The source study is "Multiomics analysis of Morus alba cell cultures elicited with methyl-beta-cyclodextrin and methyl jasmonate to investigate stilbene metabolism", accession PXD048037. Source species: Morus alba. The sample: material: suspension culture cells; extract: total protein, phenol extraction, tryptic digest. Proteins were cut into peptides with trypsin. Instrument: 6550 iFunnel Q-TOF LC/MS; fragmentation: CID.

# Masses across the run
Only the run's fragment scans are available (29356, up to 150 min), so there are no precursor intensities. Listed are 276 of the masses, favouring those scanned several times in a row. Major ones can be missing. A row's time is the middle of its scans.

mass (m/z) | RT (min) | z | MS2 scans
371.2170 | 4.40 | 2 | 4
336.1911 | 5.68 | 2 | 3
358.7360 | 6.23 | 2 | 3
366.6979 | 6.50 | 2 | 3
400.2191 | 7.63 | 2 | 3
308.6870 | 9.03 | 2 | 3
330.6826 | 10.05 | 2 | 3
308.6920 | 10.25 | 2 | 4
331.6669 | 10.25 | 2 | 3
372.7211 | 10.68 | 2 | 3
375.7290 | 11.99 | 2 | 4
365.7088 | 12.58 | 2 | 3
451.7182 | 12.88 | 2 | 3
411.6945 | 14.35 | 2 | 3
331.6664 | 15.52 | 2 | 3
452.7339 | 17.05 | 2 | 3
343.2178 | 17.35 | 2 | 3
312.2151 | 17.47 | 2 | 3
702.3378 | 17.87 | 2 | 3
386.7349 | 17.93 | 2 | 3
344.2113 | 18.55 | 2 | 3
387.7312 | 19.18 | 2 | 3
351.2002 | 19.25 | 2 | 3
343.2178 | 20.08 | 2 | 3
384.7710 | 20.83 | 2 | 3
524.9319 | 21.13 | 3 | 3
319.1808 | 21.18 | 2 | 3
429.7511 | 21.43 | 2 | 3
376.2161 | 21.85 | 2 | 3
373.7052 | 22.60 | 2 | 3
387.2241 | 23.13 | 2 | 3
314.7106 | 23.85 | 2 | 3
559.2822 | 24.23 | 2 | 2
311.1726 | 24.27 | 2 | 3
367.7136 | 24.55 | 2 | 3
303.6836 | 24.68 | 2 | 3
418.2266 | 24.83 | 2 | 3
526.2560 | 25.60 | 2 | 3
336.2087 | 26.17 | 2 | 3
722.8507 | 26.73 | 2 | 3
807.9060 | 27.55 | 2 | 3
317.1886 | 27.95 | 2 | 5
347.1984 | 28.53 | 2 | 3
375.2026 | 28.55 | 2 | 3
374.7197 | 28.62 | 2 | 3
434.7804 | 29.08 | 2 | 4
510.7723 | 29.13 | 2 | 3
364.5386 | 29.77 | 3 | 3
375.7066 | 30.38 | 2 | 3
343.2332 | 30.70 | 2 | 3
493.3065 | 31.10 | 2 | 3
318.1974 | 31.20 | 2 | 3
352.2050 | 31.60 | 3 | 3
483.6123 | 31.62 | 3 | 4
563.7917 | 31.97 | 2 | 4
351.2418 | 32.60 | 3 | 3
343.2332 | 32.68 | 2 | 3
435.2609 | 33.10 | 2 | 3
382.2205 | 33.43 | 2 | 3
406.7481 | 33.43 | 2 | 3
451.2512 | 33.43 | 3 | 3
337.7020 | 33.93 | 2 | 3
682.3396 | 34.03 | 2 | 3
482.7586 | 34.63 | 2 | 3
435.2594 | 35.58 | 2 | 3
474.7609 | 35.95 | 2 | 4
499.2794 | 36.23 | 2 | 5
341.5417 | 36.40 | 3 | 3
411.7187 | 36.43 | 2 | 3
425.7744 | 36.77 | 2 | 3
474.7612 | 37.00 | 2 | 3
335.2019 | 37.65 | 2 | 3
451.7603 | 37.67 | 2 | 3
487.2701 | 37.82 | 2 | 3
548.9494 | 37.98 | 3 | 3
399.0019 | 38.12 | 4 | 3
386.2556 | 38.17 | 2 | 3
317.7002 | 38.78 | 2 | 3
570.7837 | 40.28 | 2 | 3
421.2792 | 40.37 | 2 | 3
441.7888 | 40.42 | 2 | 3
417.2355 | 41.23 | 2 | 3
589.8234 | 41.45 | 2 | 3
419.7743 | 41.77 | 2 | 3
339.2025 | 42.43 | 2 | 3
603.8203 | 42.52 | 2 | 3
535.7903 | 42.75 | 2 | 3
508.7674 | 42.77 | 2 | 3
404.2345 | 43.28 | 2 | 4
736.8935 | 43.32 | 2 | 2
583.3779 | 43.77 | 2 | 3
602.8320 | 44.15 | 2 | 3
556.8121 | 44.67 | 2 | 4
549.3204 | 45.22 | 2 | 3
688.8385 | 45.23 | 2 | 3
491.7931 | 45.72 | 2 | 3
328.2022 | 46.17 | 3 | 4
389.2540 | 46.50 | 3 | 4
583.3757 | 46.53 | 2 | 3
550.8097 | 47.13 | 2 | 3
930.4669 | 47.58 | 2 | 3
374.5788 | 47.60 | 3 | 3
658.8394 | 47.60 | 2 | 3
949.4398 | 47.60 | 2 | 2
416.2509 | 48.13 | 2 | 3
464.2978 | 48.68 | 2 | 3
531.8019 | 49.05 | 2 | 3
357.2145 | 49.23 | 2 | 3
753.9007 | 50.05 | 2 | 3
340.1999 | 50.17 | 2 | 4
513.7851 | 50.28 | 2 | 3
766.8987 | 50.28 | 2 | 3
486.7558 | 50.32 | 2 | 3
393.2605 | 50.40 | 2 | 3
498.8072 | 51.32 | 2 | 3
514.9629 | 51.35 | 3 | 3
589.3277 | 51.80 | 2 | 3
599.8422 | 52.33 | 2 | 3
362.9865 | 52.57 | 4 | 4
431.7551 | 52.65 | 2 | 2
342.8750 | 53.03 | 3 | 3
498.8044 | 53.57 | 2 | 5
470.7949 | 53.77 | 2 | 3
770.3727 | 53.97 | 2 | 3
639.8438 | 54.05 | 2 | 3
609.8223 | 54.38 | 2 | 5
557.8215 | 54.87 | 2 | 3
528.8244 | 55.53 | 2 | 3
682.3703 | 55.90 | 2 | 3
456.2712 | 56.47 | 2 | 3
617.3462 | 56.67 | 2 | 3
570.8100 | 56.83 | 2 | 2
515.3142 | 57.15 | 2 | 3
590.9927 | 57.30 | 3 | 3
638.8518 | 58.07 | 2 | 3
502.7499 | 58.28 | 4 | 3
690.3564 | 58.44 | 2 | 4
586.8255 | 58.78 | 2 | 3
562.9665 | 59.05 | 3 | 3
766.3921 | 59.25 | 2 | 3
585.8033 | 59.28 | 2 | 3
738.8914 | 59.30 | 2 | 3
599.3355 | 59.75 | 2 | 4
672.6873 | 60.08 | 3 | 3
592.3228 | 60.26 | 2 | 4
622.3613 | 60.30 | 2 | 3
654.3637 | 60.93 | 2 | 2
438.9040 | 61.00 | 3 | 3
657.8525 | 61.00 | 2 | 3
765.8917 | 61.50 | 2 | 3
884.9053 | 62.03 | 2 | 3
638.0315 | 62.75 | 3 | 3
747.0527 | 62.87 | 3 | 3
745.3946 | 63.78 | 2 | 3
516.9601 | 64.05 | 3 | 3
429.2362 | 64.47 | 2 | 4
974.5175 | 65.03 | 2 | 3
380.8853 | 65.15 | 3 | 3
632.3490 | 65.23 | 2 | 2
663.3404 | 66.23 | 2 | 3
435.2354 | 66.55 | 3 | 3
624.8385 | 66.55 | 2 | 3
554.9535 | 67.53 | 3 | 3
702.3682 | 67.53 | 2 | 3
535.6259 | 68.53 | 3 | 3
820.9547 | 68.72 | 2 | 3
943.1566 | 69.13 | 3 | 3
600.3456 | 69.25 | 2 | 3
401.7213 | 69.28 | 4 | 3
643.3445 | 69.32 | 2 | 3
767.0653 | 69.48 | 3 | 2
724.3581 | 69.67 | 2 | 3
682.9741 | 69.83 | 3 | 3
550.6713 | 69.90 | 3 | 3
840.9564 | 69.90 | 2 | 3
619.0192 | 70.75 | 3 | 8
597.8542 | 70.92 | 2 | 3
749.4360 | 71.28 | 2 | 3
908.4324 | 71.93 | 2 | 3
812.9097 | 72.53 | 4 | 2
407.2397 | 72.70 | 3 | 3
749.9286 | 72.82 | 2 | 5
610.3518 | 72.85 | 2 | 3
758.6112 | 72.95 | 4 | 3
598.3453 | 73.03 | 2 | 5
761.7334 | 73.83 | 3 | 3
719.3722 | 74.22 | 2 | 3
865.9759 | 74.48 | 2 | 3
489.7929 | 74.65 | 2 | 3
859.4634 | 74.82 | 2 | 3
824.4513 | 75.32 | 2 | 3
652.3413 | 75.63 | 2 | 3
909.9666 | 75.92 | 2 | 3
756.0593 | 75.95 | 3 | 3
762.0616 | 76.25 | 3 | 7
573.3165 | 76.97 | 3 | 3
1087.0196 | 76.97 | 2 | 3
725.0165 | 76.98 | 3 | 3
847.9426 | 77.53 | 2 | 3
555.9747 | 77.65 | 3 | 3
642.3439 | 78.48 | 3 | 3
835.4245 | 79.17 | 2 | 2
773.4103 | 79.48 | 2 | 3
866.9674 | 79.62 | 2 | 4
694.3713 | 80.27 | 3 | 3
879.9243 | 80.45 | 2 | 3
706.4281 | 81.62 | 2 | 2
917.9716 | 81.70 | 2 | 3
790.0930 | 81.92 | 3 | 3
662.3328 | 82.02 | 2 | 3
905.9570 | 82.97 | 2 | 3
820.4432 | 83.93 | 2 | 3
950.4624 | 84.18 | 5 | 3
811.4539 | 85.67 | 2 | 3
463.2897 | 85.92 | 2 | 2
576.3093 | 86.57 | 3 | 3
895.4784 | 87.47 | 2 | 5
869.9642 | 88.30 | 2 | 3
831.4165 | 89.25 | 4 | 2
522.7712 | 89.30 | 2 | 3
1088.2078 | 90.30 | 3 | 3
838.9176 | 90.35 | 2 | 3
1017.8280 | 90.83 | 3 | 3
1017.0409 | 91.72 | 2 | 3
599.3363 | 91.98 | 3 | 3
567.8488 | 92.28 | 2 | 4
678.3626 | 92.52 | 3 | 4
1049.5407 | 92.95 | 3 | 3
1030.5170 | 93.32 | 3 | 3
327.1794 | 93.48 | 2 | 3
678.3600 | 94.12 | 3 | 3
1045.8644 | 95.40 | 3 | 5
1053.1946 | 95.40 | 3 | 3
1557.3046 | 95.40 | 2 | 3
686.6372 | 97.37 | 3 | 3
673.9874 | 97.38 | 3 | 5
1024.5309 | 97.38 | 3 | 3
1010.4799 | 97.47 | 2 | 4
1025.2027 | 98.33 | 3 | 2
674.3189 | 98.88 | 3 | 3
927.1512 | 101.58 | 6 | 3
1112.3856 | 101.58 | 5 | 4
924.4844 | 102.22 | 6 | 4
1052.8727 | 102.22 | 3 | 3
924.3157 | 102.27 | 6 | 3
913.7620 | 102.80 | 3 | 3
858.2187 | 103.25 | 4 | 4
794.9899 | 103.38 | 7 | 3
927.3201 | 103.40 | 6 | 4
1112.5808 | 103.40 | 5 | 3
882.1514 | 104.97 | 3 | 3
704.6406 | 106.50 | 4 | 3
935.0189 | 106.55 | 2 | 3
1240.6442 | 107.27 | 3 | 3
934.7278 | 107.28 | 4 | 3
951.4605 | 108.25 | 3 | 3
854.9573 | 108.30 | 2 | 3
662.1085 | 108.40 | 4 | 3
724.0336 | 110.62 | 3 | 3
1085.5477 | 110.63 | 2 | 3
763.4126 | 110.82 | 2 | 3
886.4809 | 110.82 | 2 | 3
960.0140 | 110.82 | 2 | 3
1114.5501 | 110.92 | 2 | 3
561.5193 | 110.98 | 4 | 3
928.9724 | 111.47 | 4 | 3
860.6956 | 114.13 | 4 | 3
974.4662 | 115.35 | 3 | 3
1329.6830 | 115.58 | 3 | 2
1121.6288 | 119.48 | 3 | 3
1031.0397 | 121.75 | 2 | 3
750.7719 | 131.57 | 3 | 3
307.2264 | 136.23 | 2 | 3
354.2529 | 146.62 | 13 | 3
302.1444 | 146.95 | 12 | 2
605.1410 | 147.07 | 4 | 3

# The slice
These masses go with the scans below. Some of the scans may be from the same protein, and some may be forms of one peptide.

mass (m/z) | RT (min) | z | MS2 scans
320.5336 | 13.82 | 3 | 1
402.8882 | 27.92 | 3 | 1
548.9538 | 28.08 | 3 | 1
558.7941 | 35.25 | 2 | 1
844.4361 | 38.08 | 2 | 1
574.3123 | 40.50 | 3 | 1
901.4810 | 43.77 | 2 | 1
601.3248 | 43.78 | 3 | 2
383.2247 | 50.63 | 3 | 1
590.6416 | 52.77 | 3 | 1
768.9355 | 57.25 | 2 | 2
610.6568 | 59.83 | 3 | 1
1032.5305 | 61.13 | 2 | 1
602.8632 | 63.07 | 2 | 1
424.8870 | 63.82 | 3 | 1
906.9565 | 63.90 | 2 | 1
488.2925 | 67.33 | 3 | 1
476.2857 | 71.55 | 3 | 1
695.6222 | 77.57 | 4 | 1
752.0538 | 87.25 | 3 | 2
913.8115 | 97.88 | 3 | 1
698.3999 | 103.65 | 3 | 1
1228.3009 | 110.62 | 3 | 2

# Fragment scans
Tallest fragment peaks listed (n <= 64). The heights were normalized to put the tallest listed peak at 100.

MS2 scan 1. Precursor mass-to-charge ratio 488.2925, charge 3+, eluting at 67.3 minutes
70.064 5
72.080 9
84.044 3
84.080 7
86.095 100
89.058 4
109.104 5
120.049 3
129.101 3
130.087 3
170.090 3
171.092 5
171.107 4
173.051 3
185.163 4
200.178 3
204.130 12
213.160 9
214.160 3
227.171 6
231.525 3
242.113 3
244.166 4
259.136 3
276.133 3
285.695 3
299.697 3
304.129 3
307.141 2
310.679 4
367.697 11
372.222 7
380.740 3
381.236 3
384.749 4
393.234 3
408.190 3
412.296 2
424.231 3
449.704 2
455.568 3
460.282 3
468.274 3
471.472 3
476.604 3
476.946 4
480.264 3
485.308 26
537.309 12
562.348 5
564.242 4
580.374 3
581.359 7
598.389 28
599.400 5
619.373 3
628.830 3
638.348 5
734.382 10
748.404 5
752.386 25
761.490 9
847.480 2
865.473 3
Top hit: [Carbamyl]-SKILIIGGTGYIGK
Assignment confidence: uncertain
Lower-ranked matches: SK[Carbamyl]ILIIGGTGYIGK (uncertain)
From: NmrA-like domain-containing protein (L484_018564, W9QRT5, Morus notabilis)
Assignments (best match):
86.095: imm(L/I)
598.389: b5
485.308: b4
752.386: y8
204.130: y2
537.309: y5
367.697: y8-H2O^2
734.382: y8-H2O
84.080: imm(K-NH3)
372.222: b3
581.359: b5-NH3
638.348: y6
310.679: y6-H2O^2
384.749: b7^2
259.136: b2
468.274: b4-NH3
580.374: b5-H2O
299.697: b5^2
242.113: b2-NH3
130.087: y1-NH3
424.231: y9-H2O^2
129.101: y1-H2O
865.473: y9
847.480: y9-H2O

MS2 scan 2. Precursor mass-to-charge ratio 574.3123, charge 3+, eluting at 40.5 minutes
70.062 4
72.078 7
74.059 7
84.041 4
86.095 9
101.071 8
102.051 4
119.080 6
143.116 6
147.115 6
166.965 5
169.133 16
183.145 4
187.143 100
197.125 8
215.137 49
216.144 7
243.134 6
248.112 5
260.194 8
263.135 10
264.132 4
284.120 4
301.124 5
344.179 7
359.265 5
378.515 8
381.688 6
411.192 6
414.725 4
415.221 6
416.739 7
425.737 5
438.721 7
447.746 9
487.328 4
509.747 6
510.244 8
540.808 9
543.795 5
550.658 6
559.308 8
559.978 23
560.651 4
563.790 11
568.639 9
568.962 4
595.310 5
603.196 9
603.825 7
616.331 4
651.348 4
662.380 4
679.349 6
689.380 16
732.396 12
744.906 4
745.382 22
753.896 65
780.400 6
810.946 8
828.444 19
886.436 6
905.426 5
Top hit: TIEK[Carbamyl]QHIPEDQVLK
Assignment confidence: probable
From: NmrA-like domain-containing protein (L484_018564, W9QRT5, Morus notabilis)
Assignments:
187.143: a2
753.896: y12^2
215.137: b2
745.382: y12-NH3^2
828.444: y7
689.380: y11^2
568.639: p-NH3^3
86.095: imm(L/I)
260.194: y2
197.125: b2-H2O
101.071: imm(Q)
603.825: y10^2
344.179: b3
72.078: imm(V)
74.059: y1^2
780.400: b6
147.115: y1
243.134: int IE
595.310: y10-NH3^2
359.265: y3
744.906: y12-H2O^2
414.725: y7^2
487.328: y4

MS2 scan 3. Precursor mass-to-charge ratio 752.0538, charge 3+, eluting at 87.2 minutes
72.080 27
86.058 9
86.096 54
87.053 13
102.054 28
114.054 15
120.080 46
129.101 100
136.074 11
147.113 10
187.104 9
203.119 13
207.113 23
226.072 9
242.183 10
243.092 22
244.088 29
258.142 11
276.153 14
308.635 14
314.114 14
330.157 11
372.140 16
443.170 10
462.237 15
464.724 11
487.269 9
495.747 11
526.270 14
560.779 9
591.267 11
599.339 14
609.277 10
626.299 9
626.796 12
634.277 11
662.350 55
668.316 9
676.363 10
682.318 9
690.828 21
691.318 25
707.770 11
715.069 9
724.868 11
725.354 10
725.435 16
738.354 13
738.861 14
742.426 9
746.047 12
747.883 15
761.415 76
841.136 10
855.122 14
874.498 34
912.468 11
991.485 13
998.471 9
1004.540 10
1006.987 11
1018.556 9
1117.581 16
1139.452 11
Top hit: IKPADNTYSFNELVSLWEK
Assignment confidence: secure
From: NmrA-like domain-containing protein (L484_018564, W9QRT5, Morus notabilis)
Assignments:
129.101: y1-H2O
761.415: y6
662.350: y5
86.096: imm(L/I)
120.080: imm(F)
874.498: y7
102.054: imm(E)
72.080: imm(V)
690.828: b12^2
1117.581: y9
462.237: y3
738.861: b13-NH3^2
276.153: y2
738.354: b13-H2O^2
626.796: b11^2 13C
746.047: p-H2O^3
136.074: imm(Y)
258.142: y2-H2O
495.747: b9^2
1006.987: y17^2
242.183: b2
147.113: y1
998.471: y17-NH3^2
682.318: b12-NH3^2
626.299: b11^2

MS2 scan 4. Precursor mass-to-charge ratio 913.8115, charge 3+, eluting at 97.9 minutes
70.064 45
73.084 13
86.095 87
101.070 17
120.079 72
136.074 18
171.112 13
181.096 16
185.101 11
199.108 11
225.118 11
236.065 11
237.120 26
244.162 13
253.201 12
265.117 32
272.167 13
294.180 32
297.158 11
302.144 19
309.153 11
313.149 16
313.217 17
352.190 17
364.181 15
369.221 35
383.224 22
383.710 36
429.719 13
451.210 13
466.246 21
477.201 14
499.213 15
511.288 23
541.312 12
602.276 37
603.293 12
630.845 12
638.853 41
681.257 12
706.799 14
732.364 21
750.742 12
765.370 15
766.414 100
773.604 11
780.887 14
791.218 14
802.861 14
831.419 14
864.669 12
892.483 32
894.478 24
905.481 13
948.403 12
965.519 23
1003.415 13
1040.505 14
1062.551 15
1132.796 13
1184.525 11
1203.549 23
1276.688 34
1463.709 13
Top hit: TYVSSNLFAGYFLPTLAQPGATAPPR
Assignment confidence: secure
From: NmrA-like domain-containing protein (L484_018564, W9QRT5, Morus notabilis)
Assignments:
766.414: y8
86.095: imm(L/I)
120.079: imm(F)
70.064: imm(P)
638.853: y13^2
383.710: y8^2
369.221: y3
1276.688: y13
265.117: b2
237.120: a2
894.478: y9
1203.549: b11
965.519: y10
383.224: int PTLA
136.074: imm(Y)
352.190: y3-NH3
101.070: imm(Q)
181.096: int PT-H2O
364.181: b3
765.370: b7
1040.505: b10
272.167: y2
171.112: int PT-CO
451.210: b4
1463.709: b13
905.481: y18-H2O^2
541.312: y5
199.108: int PT

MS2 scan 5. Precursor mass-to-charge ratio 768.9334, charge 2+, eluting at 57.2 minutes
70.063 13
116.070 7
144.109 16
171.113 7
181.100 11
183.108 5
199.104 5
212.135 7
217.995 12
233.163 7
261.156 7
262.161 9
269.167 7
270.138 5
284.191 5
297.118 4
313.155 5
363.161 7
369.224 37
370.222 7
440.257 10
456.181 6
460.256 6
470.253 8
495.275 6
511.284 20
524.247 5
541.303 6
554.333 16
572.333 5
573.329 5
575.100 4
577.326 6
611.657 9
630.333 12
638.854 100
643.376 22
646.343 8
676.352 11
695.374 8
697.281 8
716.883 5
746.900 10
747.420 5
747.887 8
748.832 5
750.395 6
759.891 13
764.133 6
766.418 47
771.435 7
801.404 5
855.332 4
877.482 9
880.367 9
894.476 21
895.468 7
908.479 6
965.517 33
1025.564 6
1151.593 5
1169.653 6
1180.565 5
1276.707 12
Against scan 4, this peptide measures about 1202.56 Da lighter. Recurring here: scan 4's y3, y5, y8, y9, y10, y13 and y13^2. Moved by the same mass: scan 4's b13 to 261.156 (b2 here).
Top hit: FLPTLAQPGATAPPR
Assignment confidence: secure
From: NmrA-like domain-containing protein (L484_018564, W9QRT5, Morus notabilis)
Assignments:
638.854: y13^2
766.418: y8
369.224: y3
965.517: y10
643.376: b6
894.476: y9
511.284: int PTLAQ
554.333: b5-H2O
70.063: imm(P)
630.333: y13-NH3^2
1276.707: y13
440.257: y4
261.156: b2
771.435: b7
233.163: a2
908.479: b9-NH3
541.303: y5
1151.593: b12-NH3

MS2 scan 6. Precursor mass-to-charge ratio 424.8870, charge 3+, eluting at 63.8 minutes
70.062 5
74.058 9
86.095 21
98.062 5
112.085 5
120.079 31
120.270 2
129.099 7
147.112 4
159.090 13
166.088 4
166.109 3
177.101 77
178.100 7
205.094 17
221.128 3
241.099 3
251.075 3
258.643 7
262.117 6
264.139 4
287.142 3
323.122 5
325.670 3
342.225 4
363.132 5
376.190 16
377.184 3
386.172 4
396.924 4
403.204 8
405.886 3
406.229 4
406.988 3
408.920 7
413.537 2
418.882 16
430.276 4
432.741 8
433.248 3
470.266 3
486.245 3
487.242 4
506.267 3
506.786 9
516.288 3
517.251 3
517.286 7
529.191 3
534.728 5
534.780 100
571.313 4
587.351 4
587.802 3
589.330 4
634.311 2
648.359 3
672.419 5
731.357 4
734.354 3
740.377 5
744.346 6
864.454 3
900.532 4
Top hit: GFGFITFGDRR
Assignment confidence: secure
From: Glycine-rich RNA-binding, abscisic acid-inducible protein (L484_017027, W9RWS5, Morus notabilis)
Assignments:
534.780: y9^2
177.101: a2
120.079: imm(F)
86.095: imm(L/I)
205.094: b2
418.882: p-H2O^3
376.190: y6^2
74.058: imm(T)
432.741: y7^2
262.117: b3
112.085: imm(R-NH3)
486.245: y4-NH3
506.267: y8^2
325.670: y5^2
734.354: y6-NH3
864.454: y7

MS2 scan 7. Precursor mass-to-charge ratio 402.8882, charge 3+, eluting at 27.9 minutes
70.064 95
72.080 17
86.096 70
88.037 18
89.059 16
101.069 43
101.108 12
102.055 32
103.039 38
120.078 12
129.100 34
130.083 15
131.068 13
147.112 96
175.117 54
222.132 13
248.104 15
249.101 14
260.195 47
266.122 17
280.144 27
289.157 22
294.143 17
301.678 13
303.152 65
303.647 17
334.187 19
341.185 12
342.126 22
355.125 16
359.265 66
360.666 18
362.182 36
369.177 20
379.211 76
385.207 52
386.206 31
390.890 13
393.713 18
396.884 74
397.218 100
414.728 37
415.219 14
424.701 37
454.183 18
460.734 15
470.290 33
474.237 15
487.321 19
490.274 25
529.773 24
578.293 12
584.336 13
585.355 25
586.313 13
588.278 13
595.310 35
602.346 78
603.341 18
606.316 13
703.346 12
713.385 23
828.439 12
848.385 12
Compared with scan 2, this peptide measures about 514.27 Da lighter. The peaks in common include scan 2's y1, y2, y3, y4, y7 and y7^2. Moved by the same mass: that scan's b6 to 266.122 (b2 here).
Top hit: QHIPEDQVLK
Assignment confidence: secure
From: NmrA-like domain-containing protein (L484_018564, W9QRT5, Morus notabilis)
Assignments:
397.218: p-H2O^3 13C
147.112: y1
70.064: imm(P)
602.346: y5
379.211: b3
396.884: p-H2O^3
86.096: imm(L/I)
359.265: y3
303.152: b5^2
260.195: y2
101.069: a1
414.728: y7^2
424.701: b7^2
362.182: b3-NH3
129.100: y1-H2O
470.290: y4-NH3
102.055: imm(E)
713.385: y6-H2O
342.126: int PED
487.321: y4
360.666: b6^2
88.037: imm(D)
72.080: imm(V)
266.122: b2
474.237: b8^2
130.083: y1-NH3
249.101: b2-NH3
301.678: y5^2
588.278: b5-NH3
584.336: y5-H2O
828.439: y7
848.385: b7

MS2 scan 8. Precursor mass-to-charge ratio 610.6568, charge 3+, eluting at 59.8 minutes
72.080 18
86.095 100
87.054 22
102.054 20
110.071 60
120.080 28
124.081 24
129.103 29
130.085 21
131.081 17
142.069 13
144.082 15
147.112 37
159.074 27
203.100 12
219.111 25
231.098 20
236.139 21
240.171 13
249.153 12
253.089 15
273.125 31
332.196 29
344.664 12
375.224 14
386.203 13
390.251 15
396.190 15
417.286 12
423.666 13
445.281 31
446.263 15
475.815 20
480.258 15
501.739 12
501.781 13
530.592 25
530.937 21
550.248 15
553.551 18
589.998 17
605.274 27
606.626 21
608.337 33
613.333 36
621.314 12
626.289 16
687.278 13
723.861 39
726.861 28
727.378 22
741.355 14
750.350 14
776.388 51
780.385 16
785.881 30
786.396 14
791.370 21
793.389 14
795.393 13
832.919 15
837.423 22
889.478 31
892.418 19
Top hit: [Formyl]-LVHGDLNDHGSLVNAIK
Assignment confidence: outside chance
From: NmrA-like domain-containing protein (L484_018564, W9QRT5, Morus notabilis), if the peptide is right
Assignments:
86.095: imm(L/I)
110.071: imm(H)
147.112: y1
445.281: y4
785.881: b15^2
129.103: y1-H2O
87.054: imm(N)
130.085: y1-NH3
892.418: b8
72.080: imm(V)
786.396: y15-H2O^2
741.355: b14-H2O^2
795.393: y15^2

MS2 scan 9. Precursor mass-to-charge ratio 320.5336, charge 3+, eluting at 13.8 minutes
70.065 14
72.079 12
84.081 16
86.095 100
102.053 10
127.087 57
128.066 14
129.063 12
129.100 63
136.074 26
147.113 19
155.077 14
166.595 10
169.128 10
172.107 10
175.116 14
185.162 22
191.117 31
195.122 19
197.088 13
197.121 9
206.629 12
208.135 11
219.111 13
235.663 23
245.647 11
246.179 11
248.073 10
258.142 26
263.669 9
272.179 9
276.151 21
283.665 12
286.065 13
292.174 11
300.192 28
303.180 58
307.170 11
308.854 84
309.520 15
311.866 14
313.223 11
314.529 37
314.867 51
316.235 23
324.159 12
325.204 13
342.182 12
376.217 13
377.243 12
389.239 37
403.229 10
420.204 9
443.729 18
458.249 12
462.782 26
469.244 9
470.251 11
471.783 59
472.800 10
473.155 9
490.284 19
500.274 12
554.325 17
Top hit: K[Carbamyl]IGKTIEK
Assignment confidence: uncertain
Lower-ranked matches: KIGK[Carbamyl]TIEK (outside chance); KIGK[Carbamyl]TLEK (outside chance)
From: NmrA-like domain-containing protein (L484_018564, W9QRT5, Morus notabilis)
Assignments (best match):
86.095: imm(L/I)
129.100: y1-H2O
389.239: y3
314.529: p-H2O^3
258.142: y2-H2O
276.151: y2
490.284: y4
195.122: y3^2
147.113: y1
554.325: b5-NH3
84.081: imm(K-NH3)
245.647: y4^2

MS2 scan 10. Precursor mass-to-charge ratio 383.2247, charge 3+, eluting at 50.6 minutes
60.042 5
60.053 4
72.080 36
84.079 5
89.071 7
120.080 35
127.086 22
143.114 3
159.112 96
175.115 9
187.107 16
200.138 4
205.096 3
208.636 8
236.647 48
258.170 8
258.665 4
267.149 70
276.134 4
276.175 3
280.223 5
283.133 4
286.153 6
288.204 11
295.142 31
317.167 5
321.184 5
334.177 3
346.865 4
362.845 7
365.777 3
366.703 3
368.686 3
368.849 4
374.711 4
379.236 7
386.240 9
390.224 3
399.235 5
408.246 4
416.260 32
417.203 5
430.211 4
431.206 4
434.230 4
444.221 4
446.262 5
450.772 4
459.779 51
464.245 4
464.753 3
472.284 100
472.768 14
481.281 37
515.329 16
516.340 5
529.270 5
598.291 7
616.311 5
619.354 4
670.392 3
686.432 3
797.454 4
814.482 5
Top hit: SVFGAK[Carbamyl]VQIR
Assignment confidence: probable
From: NmrA-like domain-containing protein (L484_018564, W9QRT5, Morus notabilis)
Assignments:
159.112: a2
481.281: y8^2
72.080: imm(V)
120.080: imm(F)
416.260: y3
515.329: y4
187.107: b2
472.768: y8-NH3^2
288.204: y2
208.636: y3^2
258.170: y4^2
379.236: y6^2
814.482: y7
317.167: b6^2
399.235: y3-NH3
616.311: b6-NH3
276.134: int FGA
797.454: y7-NH3
444.221: b5-H2O
686.432: y5
205.096: int FG
366.703: b7^2
334.177: b3

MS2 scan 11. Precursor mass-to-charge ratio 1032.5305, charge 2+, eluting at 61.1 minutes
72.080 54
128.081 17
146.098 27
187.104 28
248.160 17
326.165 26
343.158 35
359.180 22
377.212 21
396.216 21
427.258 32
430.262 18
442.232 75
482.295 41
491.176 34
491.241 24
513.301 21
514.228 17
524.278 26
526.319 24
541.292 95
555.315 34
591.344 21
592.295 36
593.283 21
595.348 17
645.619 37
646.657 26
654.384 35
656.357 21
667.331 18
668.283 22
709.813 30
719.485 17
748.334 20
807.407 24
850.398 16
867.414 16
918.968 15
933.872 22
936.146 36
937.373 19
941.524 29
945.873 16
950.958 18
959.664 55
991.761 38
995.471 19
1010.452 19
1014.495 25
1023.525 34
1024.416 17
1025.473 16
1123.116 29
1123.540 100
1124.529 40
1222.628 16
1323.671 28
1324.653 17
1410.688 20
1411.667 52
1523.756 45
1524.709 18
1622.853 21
Top hit: QVDVVISTVGAQQFTDQTK
Assignment confidence: secure
From: NmrA-like domain-containing protein (L484_018564, W9QRT5, Morus notabilis)
Assignments:
1123.540: y10
541.292: b5
442.232: b4
72.080: imm(V)
1523.756: y14
592.295: y5
654.384: b6
343.158: b3
1023.525: p-H2O^2
427.258: int DVVI
941.524: b9
1323.671: y12
524.278: b5-NH3
491.241: y4
513.301: a5
1622.853: y15
1410.688: y13
995.471: y8
248.160: y2
1222.628: y11
850.398: y7-NH3
867.414: y7
918.968: y17^2

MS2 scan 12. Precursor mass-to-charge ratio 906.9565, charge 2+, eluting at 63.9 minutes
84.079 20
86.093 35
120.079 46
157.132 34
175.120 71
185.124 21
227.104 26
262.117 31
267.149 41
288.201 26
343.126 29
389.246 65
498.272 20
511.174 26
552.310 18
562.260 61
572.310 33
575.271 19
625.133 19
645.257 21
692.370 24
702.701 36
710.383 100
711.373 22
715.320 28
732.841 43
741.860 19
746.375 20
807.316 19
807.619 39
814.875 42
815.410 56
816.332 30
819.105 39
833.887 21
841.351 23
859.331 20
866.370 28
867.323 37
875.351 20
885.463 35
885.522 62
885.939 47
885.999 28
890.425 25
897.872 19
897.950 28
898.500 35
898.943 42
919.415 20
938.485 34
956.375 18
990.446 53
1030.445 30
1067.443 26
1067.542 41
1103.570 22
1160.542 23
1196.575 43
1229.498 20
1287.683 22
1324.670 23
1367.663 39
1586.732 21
Top hit: AIFNK[Carbamyl]EEDIGTYTIR
Assignment confidence: favoured
From: NmrA-like domain-containing protein (L484_018564, W9QRT5, Morus notabilis), if the peptide is right
Assignments:
710.383: y6
175.120: y1
389.246: y3
562.260: int FNK[Carbamyl]E
990.446: b8
120.079: imm(F)
732.841: y12-NH3^2
1196.575: y10
1067.542: y9
1367.663: y11
86.093: imm(L/I)
938.485: y8
157.132: a2
897.950: p-H2O^2
288.201: y2
692.370: y6-H2O
1160.542: b10
185.124: b2
746.375: b6
552.310: y4

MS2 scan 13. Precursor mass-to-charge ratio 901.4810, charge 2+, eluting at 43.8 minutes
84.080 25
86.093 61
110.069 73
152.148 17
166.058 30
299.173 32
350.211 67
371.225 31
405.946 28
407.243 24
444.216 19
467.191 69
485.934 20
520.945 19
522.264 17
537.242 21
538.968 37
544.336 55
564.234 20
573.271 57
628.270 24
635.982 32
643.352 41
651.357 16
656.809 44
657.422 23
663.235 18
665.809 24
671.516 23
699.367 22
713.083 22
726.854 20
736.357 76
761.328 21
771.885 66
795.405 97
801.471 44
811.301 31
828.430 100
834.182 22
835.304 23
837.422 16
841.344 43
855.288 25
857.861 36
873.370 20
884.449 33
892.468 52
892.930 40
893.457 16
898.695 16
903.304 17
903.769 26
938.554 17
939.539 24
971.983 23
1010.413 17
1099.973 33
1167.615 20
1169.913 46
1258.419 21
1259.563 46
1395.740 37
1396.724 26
Top hit: LVHGDLNDHGSLVNAIK
Assignment confidence: secure
From: NmrA-like domain-containing protein (L484_018564, W9QRT5, Morus notabilis)
Assignments:
828.430: b16^2
795.405: y15^2
736.357: b14^2
110.069: imm(H)
771.885: b15^2
573.271: b11^2
544.336: y5
892.468: p-H2O^2
801.471: y8
1395.740: y13
299.173: int NAI
84.080: imm(K-NH3)
407.243: b4
657.422: y6
1167.615: y11
938.554: y9
522.264: b5

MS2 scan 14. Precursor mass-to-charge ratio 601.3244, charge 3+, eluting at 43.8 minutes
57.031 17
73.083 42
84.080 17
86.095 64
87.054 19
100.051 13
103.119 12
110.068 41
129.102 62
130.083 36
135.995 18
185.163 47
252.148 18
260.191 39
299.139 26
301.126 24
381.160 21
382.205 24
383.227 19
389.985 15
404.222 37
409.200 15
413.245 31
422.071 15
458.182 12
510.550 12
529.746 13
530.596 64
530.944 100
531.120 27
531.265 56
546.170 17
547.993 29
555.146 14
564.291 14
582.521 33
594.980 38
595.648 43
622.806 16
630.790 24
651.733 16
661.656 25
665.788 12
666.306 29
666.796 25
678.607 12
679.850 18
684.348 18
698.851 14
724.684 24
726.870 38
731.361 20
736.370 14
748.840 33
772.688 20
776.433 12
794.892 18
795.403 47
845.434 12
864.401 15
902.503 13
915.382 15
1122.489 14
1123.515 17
Top hit: LVHGDLNDHGSLVNAIK
Assignment confidence: probable
From: NmrA-like domain-containing protein (L484_018564, W9QRT5, Morus notabilis)
Assignments:
86.095: imm(L/I)
129.102: y1-H2O
185.163: a2
795.403: y15^2
595.648: p-NH3^3
726.870: y14^2
87.054: imm(N)
84.080: imm(K-NH3)
736.370: b14^2
529.746: b10^2

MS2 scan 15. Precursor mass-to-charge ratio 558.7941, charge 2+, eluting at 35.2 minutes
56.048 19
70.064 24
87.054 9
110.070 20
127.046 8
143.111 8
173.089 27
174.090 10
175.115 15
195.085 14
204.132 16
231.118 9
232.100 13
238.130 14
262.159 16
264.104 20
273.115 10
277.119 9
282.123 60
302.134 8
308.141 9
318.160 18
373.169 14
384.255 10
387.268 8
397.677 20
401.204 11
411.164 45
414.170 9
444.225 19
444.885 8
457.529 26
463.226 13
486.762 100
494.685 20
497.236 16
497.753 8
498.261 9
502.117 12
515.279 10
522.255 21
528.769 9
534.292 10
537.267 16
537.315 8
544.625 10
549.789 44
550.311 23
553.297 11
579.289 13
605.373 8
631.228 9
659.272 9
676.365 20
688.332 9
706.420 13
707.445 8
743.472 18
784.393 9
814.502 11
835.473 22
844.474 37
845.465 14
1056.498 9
Top hit: SGHETFALVR
Assignment confidence: secure
From: NmrA-like domain-containing protein (L484_018564, W9QRT5, Morus notabilis)
Assignments:
486.762: y8^2
282.123: b3
411.164: b4
549.789: p-H2O^2
835.473: y7
264.104: b3-H2O
110.070: imm(H)
175.115: y1
706.420: y6
515.279: y9^2
659.272: b6
605.373: y5
387.268: y3

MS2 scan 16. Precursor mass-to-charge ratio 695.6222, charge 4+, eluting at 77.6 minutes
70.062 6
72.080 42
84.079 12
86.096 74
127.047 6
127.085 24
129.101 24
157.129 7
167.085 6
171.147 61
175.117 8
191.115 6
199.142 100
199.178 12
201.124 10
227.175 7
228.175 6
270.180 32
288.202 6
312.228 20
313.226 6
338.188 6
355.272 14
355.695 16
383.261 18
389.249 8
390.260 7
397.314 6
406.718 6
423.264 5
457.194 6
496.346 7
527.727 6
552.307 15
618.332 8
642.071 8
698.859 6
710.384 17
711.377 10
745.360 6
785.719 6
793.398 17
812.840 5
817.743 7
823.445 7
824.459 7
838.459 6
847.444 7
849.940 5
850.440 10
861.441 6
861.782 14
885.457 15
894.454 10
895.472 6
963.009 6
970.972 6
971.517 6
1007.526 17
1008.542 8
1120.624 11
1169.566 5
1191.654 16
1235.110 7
Top hit: VVILGDGNAK[Carbamyl]AIFNKEEDIGTYTIR
Assignment confidence: outside chance
From: NmrA-like domain-containing protein (L484_018564, W9QRT5, Morus notabilis), if the peptide is right
Assignments:
199.142: b2
86.096: imm(L/I)
171.147: a2
72.080: imm(V)
312.228: b3
383.261: int VILG
710.384: y6
793.398: y13^2
355.695: y6^2
552.307: y4
885.457: y15^2
84.079: imm(K-NH3)
199.178: int IL-CO
850.440: y14^2 13C
389.249: y3
175.117: y1
227.175: int IL
288.202: y2
785.719: y21^3
849.940: y14^2
1169.566: y21-NH3^2

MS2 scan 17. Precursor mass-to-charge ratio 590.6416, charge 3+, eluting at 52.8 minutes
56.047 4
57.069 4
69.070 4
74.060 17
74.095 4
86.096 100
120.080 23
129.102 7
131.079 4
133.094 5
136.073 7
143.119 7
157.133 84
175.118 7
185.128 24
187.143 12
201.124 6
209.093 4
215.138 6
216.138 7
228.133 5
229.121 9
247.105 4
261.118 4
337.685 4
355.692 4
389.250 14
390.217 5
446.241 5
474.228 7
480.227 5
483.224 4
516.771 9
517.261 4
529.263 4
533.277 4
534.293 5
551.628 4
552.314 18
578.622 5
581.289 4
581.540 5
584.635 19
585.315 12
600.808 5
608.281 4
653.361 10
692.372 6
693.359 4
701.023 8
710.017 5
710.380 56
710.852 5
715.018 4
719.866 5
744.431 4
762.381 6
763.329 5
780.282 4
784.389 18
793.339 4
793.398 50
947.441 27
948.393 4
Top hit: AIFNKEEDIGTYTIR
Assignment confidence: secure
From: NmrA-like domain-containing protein (L484_018564, W9QRT5, Morus notabilis)
Assignments:
86.096: imm(L/I)
157.133: a2
710.380: y6
793.398: y13^2
947.441: b8
185.128: b2
120.080: imm(F)
584.635: p-H2O^3
552.314: y4
784.389: y13-H2O^2
74.060: imm(T)
389.250: y3
187.143: int TI-CO
653.361: y5
175.118: y1
474.228: b8^2
136.073: imm(Y)
215.138: int TI
692.372: y6-H2O
719.866: y12^2
710.852: y12-H2O^2
446.241: b4
600.808: b11-H2O^2
534.293: y4-H2O
529.263: y13^3
355.692: y6^2
693.359: y6-NH3

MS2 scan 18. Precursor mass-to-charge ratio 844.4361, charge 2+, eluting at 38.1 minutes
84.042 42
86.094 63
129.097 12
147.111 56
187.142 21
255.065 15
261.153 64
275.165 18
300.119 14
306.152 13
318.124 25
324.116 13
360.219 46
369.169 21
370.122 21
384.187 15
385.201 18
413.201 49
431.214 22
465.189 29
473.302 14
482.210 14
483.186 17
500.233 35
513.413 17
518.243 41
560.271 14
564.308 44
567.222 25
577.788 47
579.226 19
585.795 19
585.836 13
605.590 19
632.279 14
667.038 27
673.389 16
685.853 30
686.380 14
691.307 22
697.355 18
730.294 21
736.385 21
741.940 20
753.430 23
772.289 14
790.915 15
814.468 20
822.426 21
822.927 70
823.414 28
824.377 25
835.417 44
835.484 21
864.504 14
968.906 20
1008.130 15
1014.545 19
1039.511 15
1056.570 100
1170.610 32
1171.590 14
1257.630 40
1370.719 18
Top hit: ESTLSNPDK[Carbamyl]AEIVNK
Assignment confidence: probable
From: NmrA-like domain-containing protein (L484_018564, W9QRT5, Morus notabilis)
Assignments:
1056.570: y9
261.153: y2
86.094: imm(L/I)
147.111: y1
413.201: b4-H2O
360.219: y3
835.417: p-H2O^2
84.042: imm(E-H2O)
518.243: b5
1257.630: y11
500.233: b5-H2O
1170.610: y10
685.853: y12^2
318.124: b3
431.214: b4
736.385: y13^2
585.795: y10^2
1370.719: y12
673.389: y6
1039.511: y9-NH3
384.187: int PDK[Carbamyl]
300.119: b3-H2O
632.279: b6
473.302: y4

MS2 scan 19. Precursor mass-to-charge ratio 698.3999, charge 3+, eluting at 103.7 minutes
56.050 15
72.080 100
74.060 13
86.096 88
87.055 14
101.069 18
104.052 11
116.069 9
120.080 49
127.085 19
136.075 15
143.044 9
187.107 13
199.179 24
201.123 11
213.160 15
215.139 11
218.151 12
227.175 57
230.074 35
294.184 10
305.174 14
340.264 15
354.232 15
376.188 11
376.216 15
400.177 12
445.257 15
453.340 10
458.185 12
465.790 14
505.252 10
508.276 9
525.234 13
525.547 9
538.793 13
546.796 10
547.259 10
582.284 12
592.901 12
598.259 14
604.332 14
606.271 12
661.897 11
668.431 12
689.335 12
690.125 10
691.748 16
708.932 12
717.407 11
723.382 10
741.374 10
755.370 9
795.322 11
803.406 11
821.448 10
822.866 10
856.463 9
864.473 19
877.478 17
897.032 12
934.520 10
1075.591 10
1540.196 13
Top hit: ILIIGGTGYIGK[Carbamyl]FIVEASAK
Assignment confidence: probable
From: NmrA-like domain-containing protein (L484_018564, W9QRT5, Morus notabilis)
Assignments:
72.080: imm(V)
86.096: imm(L/I)
227.175: b2
120.080: imm(F)
199.179: a2
864.473: y8
877.478: y17^2
376.216: y4
340.264: b3
213.160: int IV
136.075: imm(Y)
604.332: y6
74.060: y1^2
218.151: y2
668.431: b7
201.123: y2-NH3
717.407: y7
1075.591: y10-NH3
505.252: y5
453.340: b4
546.796: y10^2

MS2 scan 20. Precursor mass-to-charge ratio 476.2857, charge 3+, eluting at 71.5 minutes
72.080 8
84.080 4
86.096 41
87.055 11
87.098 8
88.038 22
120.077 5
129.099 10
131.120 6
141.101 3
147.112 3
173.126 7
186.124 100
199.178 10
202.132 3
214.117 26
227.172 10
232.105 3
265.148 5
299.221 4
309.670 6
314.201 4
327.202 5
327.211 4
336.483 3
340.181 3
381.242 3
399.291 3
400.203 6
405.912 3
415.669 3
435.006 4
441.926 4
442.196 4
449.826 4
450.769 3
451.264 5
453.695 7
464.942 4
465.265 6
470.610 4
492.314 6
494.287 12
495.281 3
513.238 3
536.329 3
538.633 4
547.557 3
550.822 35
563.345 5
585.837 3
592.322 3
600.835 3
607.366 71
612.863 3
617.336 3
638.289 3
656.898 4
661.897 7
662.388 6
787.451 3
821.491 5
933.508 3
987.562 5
Top hit: NVILSISHAVFVK
Assignment confidence: secure
From: NmrA-like domain-containing protein (L484_018564, W9QRT5, Morus notabilis)
Assignments:
186.124: a2
607.366: y11^2
86.096: imm(L/I)
550.822: y10^2
214.117: b2
494.287: y9^2
87.055: a1
199.178: int IL-CO
227.172: int IL
72.080: imm(V)
87.098: imm(L/I) 13C
492.314: y4
120.077: imm(F)
987.562: y9
563.345: y5
327.202: b3
470.610: p-NH3^3
656.898: y12^2
84.080: imm(K-NH3)
147.112: y1
450.769: y8^2
787.451: y7

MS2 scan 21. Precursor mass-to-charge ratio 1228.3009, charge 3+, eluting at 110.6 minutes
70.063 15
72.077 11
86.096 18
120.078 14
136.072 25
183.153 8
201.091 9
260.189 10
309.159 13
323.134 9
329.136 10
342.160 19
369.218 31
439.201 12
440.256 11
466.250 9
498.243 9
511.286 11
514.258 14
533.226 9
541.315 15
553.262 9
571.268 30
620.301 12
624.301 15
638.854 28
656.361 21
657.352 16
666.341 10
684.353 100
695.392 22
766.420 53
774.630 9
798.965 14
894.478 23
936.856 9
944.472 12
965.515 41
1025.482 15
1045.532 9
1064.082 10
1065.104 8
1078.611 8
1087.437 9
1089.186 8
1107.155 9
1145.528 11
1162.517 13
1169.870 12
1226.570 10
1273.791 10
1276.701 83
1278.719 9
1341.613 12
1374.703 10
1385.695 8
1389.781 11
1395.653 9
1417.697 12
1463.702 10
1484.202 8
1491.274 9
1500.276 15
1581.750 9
Relative to scan 4, the neutral mass is about 943.47 Da heavier. Recurring here: that scan's y3, y5, y8, y9, y10, y13 and y13^2.
Top hit: AIEAEGIPYTYVSSNLFAGYFLPTLAQPGATAPPR
Assignment confidence: probable
From: NmrA-like domain-containing protein (L484_018564, W9QRT5, Morus notabilis)
Assignments:
684.353: b7
1276.701: y13
766.420: y8
965.515: y10
369.218: y3
571.268: b6
638.854: y13^2
894.478: y9
695.392: y14^2
656.361: a7
86.096: imm(L/I)
1500.276: y28^2
624.301: int PYTYV
70.063: imm(P)
541.315: y5
120.078: imm(F)
514.258: b5
944.472: b9
511.286: int PTLAQ
1389.781: y14
440.256: y4
666.341: b7-H2O
1463.702: b14-H2O
1045.532: b10
1491.274: y28-H2O^2
553.262: b6-H2O
1078.611: y11

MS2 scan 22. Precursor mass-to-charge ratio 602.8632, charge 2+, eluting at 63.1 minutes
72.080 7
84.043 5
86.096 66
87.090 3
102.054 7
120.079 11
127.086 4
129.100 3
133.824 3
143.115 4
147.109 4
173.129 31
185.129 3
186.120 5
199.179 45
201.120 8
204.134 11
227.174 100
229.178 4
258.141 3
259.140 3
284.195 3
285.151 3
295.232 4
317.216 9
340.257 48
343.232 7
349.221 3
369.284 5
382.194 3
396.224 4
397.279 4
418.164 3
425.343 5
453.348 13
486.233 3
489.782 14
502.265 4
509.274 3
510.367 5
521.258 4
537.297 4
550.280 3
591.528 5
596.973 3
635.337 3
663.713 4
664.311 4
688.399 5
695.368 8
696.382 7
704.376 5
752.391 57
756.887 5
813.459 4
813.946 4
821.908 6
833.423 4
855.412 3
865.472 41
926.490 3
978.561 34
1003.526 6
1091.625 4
Top hit: ILIIGGTGYIGK
Assignment confidence: probable
From: NmrA-like domain-containing protein (L484_018564, W9QRT5, Morus notabilis)
Assignments:
227.174: b2
86.096: imm(L/I)
752.391: y8
340.257: b3
199.179: a2
865.472: y9
978.561: y10
489.782: y10^2
204.134: y2
317.216: y3
695.368: y7
510.367: b5
537.297: y5
397.279: int LIIG
284.195: int IIG

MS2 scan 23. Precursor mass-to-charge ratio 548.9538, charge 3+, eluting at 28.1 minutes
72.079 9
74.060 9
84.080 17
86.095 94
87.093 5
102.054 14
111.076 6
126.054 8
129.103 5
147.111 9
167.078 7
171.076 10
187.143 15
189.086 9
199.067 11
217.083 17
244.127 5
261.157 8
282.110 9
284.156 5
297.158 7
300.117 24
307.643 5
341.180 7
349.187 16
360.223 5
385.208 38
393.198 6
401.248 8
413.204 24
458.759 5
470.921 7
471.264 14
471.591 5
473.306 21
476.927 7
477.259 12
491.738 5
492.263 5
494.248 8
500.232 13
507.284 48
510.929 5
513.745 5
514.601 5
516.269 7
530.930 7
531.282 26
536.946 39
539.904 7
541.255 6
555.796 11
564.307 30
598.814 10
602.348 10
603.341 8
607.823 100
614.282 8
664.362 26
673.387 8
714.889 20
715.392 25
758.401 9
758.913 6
Compared with scan 18, the neutral mass is about 43.02 Da lighter. Recurring here: that scan's y1, y2, y3, y4 and y6. Shifted by that mass, divided by the ion's charge: that scan's y13^2 to 714.889.
Top hit: ESTLSNPDKAEIVNK
Assignment confidence: secure
From: NmrA-like domain-containing protein (L484_018564, W9QRT5, Morus notabilis)
Assignments:
607.823: y11^2
86.095: imm(L/I)
507.284: y9^2
564.307: y10^2
664.362: y12^2
715.392: y13^2 13C
413.204: b4-H2O
300.117: b3-H2O
473.306: y4
714.889: y13^2
217.083: b2
84.080: imm(K-NH3)
102.054: a1
500.232: b5-H2O
477.259: y13^3 13C
555.796: y10-NH3^2
598.814: y11-H2O^2
602.348: y5
72.079: imm(V)
147.111: y1
758.401: y14^2
74.060: y1^2
189.086: a2
673.387: y6
401.248: y7^2
261.157: y2
614.282: b6-H2O
341.180: int PDK
476.927: y13^3
458.759: y8^2
129.103: y1-H2O
244.127: y2-NH3
360.223: y3
513.745: b10-NH3^2

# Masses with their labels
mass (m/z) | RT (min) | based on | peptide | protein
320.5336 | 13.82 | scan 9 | K[Carbamyl]IGKTIEK (site uncertain) | NmrA-like domain-containing protein (W9QRT5)
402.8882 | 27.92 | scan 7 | QHIPEDQVLK | NmrA-like domain-containing protein (W9QRT5)
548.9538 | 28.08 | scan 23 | ESTLSNPDKAEIVNK | NmrA-like domain-containing protein (W9QRT5)
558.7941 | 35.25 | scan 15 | SGHETFALVR | NmrA-like domain-containing protein (W9QRT5)
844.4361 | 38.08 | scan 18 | ESTLSNPDK[Carbamyl]AEIVNK | NmrA-like domain-containing protein (W9QRT5)
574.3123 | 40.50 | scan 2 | TIEK[Carbamyl]QHIPEDQVLK | NmrA-like domain-containing protein (W9QRT5)
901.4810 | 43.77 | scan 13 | LVHGDLNDHGSLVNAIK | NmrA-like domain-containing protein (W9QRT5)
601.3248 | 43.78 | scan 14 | LVHGDLNDHGSLVNAIK | NmrA-like domain-containing protein (W9QRT5)
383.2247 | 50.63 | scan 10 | SVFGAK[Carbamyl]VQIR | NmrA-like domain-containing protein (W9QRT5)
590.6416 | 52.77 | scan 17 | AIFNKEEDIGTYTIR | NmrA-like domain-containing protein (W9QRT5)
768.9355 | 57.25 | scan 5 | FLPTLAQPGATAPPR | NmrA-like domain-containing protein (W9QRT5)
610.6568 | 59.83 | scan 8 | [Formyl]-LVHGDLNDHGSLVNAIK (only a guess) | NmrA-like domain-containing protein (W9QRT5), if the peptide is right
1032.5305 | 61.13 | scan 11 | QVDVVISTVGAQQFTDQTK | NmrA-like domain-containing protein (W9QRT5)
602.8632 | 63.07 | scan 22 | ILIIGGTGYIGK | NmrA-like domain-containing protein (W9QRT5)
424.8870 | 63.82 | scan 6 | GFGFITFGDRR | Glycine-rich RNA-binding, abscisic acid-inducible protein (W9RWS5)
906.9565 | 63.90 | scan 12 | AIFNK[Carbamyl]EEDIGTYTIR (uncertain) | NmrA-like domain-containing protein (W9QRT5), if the peptide is right
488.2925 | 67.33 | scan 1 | [Carbamyl]-SKILIIGGTGYIGK (site uncertain) | NmrA-like domain-containing protein (W9QRT5)
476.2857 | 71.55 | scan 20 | NVILSISHAVFVK | NmrA-like domain-containing protein (W9QRT5)
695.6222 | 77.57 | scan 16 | VVILGDGNAK[Carbamyl]AIFNKEEDIGTYTIR (only a guess) | NmrA-like domain-containing protein (W9QRT5), if the peptide is right
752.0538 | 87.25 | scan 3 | IKPADNTYSFNELVSLWEK | NmrA-like domain-containing protein (W9QRT5)
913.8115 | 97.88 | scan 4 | TYVSSNLFAGYFLPTLAQPGATAPPR | NmrA-like domain-containing protein (W9QRT5)
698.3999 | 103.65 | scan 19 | ILIIGGTGYIGK[Carbamyl]FIVEASAK | NmrA-like domain-containing protein (W9QRT5)
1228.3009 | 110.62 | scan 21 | AIEAEGIPYTYVSSNLFAGYFLPTLAQPGATAPPR | NmrA-like domain-containing protein (W9QRT5)

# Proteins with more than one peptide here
- Scans 1, 2, 3, 4, 5, 7, 9, 10, 11, 13, 14, 15, 17, 18, 19, 20, 21, 22 and 23: 17 peptides of NmrA-like domain-containing protein (L484_018564, W9QRT5, Morus notabilis). These scans cover residues 107-153, 161-196, 230-239, 241-275, 288-302, 316-352 and 362-374 of its 410 residues. Scans 8, 12 and 16 may belong here too.